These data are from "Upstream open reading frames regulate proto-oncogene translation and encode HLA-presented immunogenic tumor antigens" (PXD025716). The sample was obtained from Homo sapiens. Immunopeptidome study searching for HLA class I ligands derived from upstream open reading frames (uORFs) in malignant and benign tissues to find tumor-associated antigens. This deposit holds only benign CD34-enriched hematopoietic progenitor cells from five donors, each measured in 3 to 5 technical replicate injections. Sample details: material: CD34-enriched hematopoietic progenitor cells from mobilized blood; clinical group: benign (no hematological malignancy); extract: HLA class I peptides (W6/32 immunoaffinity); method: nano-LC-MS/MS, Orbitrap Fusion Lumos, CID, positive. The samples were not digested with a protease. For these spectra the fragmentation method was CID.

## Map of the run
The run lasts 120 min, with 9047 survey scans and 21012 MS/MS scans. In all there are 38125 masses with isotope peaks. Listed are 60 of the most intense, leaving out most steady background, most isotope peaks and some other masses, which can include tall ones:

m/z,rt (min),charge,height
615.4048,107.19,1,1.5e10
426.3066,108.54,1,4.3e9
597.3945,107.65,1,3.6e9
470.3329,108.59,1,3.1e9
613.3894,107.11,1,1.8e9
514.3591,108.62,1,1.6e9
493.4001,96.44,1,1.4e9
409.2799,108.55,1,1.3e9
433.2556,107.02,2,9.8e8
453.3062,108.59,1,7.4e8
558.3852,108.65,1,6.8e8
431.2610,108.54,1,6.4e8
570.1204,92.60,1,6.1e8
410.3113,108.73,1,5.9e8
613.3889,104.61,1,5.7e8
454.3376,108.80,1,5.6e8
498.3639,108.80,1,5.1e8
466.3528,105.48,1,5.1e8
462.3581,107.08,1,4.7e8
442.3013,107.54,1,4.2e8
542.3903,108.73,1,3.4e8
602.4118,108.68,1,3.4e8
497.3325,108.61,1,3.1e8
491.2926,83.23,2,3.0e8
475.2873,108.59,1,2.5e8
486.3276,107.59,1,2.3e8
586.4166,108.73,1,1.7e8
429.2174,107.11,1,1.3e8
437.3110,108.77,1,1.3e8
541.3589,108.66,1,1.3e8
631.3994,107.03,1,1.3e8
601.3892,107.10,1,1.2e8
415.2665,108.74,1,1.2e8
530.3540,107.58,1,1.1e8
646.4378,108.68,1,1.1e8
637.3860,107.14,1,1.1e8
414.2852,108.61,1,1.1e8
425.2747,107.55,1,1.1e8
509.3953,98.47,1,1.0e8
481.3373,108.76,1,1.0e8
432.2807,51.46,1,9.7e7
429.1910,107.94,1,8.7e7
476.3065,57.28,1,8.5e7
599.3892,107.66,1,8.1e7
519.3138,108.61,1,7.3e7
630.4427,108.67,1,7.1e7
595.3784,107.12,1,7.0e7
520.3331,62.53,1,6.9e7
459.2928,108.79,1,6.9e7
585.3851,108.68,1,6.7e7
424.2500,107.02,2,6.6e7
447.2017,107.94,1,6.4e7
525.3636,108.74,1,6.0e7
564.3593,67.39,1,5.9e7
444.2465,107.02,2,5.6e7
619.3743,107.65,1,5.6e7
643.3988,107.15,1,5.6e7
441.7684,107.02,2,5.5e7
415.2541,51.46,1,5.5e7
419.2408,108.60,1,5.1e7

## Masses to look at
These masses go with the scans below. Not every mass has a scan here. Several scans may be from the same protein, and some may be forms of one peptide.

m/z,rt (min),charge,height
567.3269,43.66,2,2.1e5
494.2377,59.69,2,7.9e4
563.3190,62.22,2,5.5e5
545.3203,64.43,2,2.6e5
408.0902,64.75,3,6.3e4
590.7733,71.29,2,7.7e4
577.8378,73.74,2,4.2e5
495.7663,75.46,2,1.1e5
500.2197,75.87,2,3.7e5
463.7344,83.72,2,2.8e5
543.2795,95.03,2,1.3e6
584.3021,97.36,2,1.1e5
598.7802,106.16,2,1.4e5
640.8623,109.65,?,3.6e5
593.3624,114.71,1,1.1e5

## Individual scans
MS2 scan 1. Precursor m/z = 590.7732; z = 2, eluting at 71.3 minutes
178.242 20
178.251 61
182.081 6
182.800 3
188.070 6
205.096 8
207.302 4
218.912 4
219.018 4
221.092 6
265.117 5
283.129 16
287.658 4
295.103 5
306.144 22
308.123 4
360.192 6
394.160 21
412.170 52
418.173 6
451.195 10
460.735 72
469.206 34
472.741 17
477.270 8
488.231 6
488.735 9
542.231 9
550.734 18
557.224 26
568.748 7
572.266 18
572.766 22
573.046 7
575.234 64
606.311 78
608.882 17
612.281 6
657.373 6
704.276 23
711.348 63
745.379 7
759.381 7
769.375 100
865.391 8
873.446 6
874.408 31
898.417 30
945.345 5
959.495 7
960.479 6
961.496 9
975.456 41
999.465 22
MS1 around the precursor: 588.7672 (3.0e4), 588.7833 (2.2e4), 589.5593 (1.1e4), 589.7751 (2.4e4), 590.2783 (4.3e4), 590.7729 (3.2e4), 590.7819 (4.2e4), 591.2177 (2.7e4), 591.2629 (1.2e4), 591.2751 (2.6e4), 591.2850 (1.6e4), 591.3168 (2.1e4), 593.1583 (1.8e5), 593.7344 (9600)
Interpreted peaks:
- 769.375: b6
- 606.311: b5
- 575.234: y4
- 412.170: y3
- 898.417: b7
- 557.224: y4-H2O
- 704.276: y5
- 999.465: b8
- 394.160: y3-H2O
- 283.129: y2
- 477.270: b4
- 182.081: y1
- 360.192: b3-H2O
- 265.117: b2
Leading candidate: YTLVEYETY 99%
Further peaks fit a co-eluting peptide: HLM(ox)DVVYTW/2 at m/z 590.28, with y1 205.096, y2 306.144, y3 469.206, b5 612.281, b6 711.348, b7 874.408, b8 975.456

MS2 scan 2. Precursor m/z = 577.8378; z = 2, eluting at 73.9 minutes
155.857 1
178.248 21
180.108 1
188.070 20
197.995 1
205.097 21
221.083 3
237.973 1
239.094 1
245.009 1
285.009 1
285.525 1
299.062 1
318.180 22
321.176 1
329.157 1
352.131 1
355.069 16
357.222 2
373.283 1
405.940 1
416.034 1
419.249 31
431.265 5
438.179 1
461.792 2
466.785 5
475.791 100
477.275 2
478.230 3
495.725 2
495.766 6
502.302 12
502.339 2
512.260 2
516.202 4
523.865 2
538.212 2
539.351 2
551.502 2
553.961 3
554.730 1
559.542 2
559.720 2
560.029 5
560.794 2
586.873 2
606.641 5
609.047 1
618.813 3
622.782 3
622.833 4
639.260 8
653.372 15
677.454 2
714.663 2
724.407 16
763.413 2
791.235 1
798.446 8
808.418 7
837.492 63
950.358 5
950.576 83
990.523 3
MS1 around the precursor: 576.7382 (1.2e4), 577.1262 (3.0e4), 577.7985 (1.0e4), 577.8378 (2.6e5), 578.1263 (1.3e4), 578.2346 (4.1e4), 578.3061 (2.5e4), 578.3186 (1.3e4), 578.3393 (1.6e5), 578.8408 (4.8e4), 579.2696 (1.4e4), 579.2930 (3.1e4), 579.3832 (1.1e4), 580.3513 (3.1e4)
Interpreted peaks:
- 475.791: b10++
- 950.576: b10
- 837.492: b9
- 419.249: b9++
- 318.180: y2
- 205.097: y1
- 724.407: b8
- 653.372: b7
- 502.302: y4
- 798.446: y8
- 431.265: y3
- 466.785: b10-H2O++
- 357.222: b3
Leading candidate: RLSPAGAALLW 99%
Further peaks fit a co-eluting peptide: GTADGNTWM(ox)W/2 at m/z 577.73, with y2 352.131, b6 516.202, y3 538.212, y4 639.260, b9 950.358

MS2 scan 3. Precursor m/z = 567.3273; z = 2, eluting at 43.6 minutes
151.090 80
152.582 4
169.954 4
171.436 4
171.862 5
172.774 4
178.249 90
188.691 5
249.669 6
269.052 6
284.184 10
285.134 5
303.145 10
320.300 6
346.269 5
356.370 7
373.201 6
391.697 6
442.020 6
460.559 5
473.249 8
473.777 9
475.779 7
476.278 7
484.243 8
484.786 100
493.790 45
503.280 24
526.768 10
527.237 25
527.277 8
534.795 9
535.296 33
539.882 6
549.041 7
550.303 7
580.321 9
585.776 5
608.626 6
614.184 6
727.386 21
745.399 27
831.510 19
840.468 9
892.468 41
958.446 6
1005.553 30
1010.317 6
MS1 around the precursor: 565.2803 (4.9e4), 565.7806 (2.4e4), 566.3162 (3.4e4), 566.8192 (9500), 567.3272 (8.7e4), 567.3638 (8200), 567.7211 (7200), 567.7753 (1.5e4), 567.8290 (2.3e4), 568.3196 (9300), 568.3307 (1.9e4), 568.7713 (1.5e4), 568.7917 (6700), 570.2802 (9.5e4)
Interpreted peaks:
- 484.786: b9++
- 892.468: y8
- 1005.553: y9
- 745.399: y7
- 503.280: y9++
- 727.386: y7-H2O
- 831.510: b8
- 303.145: y2
- 473.249: y4
- 476.278: b9-H2O++ 13C
- 475.779: b9-H2O++
- 373.201: y7++
- 285.134: y2-H2O
Leading candidate: KLFSGKGLHF 99%

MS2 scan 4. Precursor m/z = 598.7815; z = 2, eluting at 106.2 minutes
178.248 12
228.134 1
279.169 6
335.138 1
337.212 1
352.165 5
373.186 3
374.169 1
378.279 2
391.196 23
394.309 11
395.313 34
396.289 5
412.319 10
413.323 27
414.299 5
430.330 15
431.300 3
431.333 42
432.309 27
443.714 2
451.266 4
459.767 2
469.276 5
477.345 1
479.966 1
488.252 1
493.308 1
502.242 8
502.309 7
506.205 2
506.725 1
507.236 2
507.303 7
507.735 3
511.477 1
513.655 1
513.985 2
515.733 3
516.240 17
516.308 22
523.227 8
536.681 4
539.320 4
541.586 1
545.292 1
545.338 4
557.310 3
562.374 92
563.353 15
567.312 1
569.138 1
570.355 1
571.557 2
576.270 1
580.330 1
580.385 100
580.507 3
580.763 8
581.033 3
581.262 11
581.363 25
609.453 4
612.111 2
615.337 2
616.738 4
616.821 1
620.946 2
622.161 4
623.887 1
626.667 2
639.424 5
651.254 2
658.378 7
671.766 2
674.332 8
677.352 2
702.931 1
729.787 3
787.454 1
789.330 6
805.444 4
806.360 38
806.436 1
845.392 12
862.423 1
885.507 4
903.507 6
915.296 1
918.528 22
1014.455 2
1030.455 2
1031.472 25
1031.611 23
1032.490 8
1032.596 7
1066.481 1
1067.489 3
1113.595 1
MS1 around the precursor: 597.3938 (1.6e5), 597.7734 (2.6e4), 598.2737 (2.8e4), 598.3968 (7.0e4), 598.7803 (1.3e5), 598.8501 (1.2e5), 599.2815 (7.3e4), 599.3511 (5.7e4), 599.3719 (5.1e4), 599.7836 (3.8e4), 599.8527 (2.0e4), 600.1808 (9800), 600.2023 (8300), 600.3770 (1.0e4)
Interpreted peaks:
- 806.360: y6
- 1031.472: b8
- 391.196: b3
- 845.392: b7
- 674.332: b5
- 523.227: y4
- 789.330: y6-NH3
- 352.165: y2
- 373.186: b3-H2O
- 506.205: y4-NH3
- 228.134: b2
- 374.169: b3-NH3
- 488.252: b4
Leading candidate: QVYPWGNWF 98%
Further peaks fit a co-eluting peptide: KTLSDIFLLF/2 at m/z 598.85, with y2 279.169, y4 539.320, b5 545.292, b6 658.378, b7 805.444, b8 918.528, b9 1031.611

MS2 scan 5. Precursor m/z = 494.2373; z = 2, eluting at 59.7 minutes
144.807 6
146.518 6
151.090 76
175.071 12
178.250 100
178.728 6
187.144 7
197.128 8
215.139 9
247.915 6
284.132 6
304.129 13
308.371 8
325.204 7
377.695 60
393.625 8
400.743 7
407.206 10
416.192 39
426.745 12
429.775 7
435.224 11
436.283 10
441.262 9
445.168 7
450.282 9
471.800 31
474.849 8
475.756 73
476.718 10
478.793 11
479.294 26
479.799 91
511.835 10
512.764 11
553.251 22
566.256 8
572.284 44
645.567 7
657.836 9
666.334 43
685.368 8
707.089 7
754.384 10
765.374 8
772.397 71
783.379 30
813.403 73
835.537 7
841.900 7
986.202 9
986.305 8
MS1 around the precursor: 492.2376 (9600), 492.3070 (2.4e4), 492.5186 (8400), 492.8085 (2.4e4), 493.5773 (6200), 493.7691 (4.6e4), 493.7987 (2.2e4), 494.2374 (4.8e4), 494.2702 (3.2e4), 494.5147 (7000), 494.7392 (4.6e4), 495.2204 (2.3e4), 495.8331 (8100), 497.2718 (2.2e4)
Interpreted peaks:
- 813.403: y6
- 572.284: b5
- 666.334: y5
- 416.192: y3
- 783.379: b7
- 553.251: y4
- 304.129: b3-H2O
- 175.071: b2
- 435.224: b4
- 407.206: y6++
- 765.374: b7-H2O
Leading candidate: SSFLHPNW 99%

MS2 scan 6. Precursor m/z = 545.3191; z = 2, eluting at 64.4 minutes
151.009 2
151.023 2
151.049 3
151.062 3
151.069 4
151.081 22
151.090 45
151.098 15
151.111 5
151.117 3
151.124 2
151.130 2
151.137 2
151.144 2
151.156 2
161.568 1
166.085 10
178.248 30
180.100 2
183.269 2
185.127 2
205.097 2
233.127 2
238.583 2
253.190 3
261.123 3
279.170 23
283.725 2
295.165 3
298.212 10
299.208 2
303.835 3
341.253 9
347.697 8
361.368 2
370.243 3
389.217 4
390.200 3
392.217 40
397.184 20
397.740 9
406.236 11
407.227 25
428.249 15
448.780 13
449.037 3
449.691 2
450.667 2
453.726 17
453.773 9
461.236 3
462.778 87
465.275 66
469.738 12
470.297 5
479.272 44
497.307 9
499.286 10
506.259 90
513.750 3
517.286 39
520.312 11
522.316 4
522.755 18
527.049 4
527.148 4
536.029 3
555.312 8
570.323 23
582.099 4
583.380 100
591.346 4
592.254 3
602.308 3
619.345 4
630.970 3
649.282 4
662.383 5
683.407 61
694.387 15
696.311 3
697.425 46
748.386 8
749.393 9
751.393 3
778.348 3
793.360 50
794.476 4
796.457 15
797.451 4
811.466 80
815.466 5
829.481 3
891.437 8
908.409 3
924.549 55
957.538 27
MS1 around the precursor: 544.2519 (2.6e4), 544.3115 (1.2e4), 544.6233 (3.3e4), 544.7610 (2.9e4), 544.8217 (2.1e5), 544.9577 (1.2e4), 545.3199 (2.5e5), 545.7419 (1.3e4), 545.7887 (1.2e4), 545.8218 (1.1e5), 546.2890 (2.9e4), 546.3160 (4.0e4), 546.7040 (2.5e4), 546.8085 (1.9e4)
Interpreted peaks:
- 462.778: b9++
- 811.466: b8
- 683.407: b7
- 924.549: b9
- 407.227: y3
- 570.323: b6
- 279.170: y2
- 428.249: b4
- 520.312: y4
- 406.236: b8++
- 166.085: y1
- 499.286: b5
- 453.773: b9-H2O++
- 662.383: y6
- 591.346: y5
- 389.217: y3-H2O
- 390.200: y3-NH3
- 299.208: b3
Leading candidate: KVAEAAIQIF 55%; else KVAEAALQIF 40%
Further peaks fit a co-eluting peptide: KVIEINPYL/2 at m/z 544.82, with y2 295.165, b3 341.253, y3 392.217, b4 470.297, y4 506.259, b5 583.380, y5 619.345, b6 697.425, y6 748.386, b7 794.476, b8 957.538

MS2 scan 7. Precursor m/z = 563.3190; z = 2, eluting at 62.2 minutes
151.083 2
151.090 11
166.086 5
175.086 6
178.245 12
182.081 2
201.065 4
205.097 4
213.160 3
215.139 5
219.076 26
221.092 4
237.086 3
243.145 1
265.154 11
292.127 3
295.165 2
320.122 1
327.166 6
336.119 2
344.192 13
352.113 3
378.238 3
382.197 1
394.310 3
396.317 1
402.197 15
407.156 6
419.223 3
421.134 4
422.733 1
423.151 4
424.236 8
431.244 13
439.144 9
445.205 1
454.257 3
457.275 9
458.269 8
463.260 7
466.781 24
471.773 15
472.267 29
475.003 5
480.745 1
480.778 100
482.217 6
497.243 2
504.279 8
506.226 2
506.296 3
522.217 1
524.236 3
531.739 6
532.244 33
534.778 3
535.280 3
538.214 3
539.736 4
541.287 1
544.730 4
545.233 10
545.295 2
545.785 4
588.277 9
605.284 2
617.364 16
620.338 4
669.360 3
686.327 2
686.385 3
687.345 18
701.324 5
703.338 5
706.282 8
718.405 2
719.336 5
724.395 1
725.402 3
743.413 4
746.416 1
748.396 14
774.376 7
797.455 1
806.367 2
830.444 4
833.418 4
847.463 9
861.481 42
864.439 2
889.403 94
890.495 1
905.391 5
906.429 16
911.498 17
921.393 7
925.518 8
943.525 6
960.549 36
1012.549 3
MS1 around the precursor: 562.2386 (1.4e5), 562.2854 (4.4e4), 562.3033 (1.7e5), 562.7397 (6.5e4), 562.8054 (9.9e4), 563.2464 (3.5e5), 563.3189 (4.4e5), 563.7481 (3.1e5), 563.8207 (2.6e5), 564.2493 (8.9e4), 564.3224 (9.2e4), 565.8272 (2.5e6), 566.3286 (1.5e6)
Interpreted peaks:
- 480.778: b8++
- 861.481: b7
- 960.549: b8
- 472.267: b8-NH3++
- 911.498: y7
- 471.773: b8-H2O++
- 748.396: b6
- 431.244: b7++
- 344.192: internal-TNK
- 265.154: y2
- 457.275: b4
- 504.279: internal-YQLV
- 943.525: b8-NH3
- 166.086: y1
- 215.139: b2
- 620.338: b5
- 506.296: y4
- 378.238: y3
- 669.360: y5
- 1012.549: y8
- 797.455: y6
- 422.733: b7-NH3++
Leading candidate: ITNKYQLVF 99%

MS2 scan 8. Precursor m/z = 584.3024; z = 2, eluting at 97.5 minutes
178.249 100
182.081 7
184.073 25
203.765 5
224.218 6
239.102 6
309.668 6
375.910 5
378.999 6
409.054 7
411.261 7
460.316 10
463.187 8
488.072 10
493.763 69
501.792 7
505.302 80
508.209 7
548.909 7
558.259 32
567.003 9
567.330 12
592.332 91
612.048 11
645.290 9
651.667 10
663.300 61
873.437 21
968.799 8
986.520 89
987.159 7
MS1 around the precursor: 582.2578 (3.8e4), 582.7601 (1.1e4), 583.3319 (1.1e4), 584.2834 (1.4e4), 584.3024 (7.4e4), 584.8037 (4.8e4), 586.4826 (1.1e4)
Interpreted peaks:
- 592.332: y5
- 986.520: b9
- 505.302: y4
- 663.300: b6
- 558.259: b5-H2O
- 873.437: b8
- 645.290: b6-H2O
- 463.187: b4
- 182.081: y1
- 411.261: internal-LLSP
Leading candidate: M(ox)SDLLSPLLY 60%; else M(ox)SDLLSPILY 35%

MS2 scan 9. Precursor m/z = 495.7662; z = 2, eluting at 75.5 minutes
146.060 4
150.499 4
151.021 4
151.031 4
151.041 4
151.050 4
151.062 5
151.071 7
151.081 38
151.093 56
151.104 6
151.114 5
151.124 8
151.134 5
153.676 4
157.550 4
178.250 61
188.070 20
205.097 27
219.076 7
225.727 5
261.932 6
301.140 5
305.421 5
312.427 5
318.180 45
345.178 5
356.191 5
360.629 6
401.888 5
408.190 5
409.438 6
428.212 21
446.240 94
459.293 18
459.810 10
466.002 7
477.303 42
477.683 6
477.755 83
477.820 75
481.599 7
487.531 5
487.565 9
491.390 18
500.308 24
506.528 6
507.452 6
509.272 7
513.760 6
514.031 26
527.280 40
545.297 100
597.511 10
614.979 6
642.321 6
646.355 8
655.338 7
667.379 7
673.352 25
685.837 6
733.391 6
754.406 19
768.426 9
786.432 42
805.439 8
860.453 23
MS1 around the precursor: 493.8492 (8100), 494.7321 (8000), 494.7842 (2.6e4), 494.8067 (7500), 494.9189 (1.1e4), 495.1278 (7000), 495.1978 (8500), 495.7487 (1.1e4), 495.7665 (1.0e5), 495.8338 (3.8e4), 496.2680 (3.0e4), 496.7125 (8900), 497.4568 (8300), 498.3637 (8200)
Interpreted peaks:
- 545.297: b6
- 446.240: y3
- 318.180: y2
- 786.432: b8
- 527.280: b6-H2O
- 205.097: y1
- 673.352: b7
- 428.212: b5-H2O
- 768.426: b8-H2O
- 646.355: y5
- 655.338: b7-H2O
- 733.391: y6
- 345.178: b4
Leading candidate: ASVSTVQLW 99%

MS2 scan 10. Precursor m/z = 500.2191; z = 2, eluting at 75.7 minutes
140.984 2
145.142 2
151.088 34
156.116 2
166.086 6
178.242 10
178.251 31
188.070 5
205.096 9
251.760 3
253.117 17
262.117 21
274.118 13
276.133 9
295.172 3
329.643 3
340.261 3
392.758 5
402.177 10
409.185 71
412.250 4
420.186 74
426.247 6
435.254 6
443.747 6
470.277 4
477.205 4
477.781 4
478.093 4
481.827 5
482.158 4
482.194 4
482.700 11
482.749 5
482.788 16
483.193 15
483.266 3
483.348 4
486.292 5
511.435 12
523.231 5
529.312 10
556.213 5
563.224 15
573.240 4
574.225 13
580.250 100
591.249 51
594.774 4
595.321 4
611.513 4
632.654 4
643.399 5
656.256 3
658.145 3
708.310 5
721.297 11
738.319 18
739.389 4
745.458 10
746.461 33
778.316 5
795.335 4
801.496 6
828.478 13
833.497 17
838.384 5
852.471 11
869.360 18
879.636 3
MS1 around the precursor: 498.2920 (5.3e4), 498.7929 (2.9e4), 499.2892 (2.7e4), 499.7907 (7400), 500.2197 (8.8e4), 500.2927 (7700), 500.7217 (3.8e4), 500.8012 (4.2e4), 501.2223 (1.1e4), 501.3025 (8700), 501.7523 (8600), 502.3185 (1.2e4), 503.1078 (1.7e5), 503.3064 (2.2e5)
Interpreted peaks:
- 580.250: y5
- 420.186: b4
- 409.185: y3
- 591.249: b6
- 262.117: y2
- 738.319: b7
- 563.224: y5-NH3
- 574.225: b6-NH3
- 274.118: b3-H2O
- 721.297: b7-NH3
- 402.177: b4-H2O
- 276.133: internal-FQ
- 205.096: y1
- 778.316: b8-NH3
- 708.310: y6
- 523.231: y4
- 477.205: b5
- 795.335: b8
- 573.240: b6-H2O
Leading candidate: GSFQGNFGW 99%

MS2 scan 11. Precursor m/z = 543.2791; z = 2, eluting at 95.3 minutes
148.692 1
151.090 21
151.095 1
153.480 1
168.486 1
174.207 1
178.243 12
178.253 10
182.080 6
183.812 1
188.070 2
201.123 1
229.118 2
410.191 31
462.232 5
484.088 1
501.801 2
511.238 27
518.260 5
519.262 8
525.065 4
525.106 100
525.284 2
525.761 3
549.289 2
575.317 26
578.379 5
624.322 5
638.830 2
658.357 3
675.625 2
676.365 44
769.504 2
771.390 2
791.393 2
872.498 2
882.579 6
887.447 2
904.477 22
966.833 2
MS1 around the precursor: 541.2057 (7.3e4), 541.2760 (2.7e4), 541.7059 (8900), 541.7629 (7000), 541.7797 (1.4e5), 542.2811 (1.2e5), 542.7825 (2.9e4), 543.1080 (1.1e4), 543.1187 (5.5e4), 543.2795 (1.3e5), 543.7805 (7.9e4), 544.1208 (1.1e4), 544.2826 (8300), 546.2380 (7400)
Interpreted peaks:
- 676.365: b6
- 410.191: y3
- 511.238: y4
- 575.317: b5
- 904.477: b8
- 182.080: y1
- 624.322: y5
- 462.232: b4
- 658.357: b6-H2O
- 887.447: b8-NH3
- 771.390: y6
- 229.118: internal-DL
- 791.393: b7
- 201.123: internal-SL
Leading candidate: NSLFLTDLY 98%

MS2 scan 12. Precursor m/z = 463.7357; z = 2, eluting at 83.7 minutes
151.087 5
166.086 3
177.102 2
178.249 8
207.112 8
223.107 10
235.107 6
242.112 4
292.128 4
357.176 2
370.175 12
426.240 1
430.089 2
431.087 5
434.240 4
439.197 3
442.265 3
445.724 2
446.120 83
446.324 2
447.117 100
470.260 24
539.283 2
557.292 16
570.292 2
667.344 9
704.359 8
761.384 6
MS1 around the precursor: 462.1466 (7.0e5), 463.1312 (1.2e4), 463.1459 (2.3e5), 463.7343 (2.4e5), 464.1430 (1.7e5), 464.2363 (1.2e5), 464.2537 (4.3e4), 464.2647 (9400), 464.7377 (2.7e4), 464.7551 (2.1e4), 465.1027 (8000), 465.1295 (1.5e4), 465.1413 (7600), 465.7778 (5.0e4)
Interpreted peaks:
- 470.260: b5
- 557.292: b6
- 370.175: y3
- 223.107: y2
- 667.344: y6
- 704.359: b7
- 761.384: b8
- 292.128: internal-SFG
- 242.112: b3-H2O
- 166.086: y1
- 439.197: y4-H2O
- 442.265: a5
- 570.292: y5
- 357.176: b4
- 539.283: b6-H2O
Leading candidate: STAPISFGF 99%

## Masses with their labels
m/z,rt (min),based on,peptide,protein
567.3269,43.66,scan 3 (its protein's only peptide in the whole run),KLFSGKGLHF,TMEM131L (rests on one peptide)
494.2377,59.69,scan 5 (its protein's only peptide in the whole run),SSFLHPNW,BPTF (rests on one peptide)
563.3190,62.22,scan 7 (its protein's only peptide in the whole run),ITNKYQLVF,RRN3 (rests on one peptide)
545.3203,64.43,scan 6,KVAEAAIQIF (I or L uncertain),PDS5A (or a close relative)
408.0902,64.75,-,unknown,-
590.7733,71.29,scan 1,YTLVEYETY,RBM8A
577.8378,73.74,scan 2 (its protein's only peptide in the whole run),RLSPAGAALLW,SPPL2A (rests on one peptide)
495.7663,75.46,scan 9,ASVSTVQLW,HTT
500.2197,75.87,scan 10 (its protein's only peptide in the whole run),GSFQGNFGW,ITSN2 (rests on one peptide)
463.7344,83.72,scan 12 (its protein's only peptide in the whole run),STAPISFGF,GPKOW (rests on one peptide)
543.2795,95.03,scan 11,NSLFLTDLY,SEPTIN7 (or a close relative)
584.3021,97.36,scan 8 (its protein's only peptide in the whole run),M(ox)SDLLSPLLY (I or L uncertain),TBC1D15 (or a close relative) (rests on one peptide)
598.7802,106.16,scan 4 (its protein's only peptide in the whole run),QVYPWGNWF,SUMF2 (rests on one peptide)
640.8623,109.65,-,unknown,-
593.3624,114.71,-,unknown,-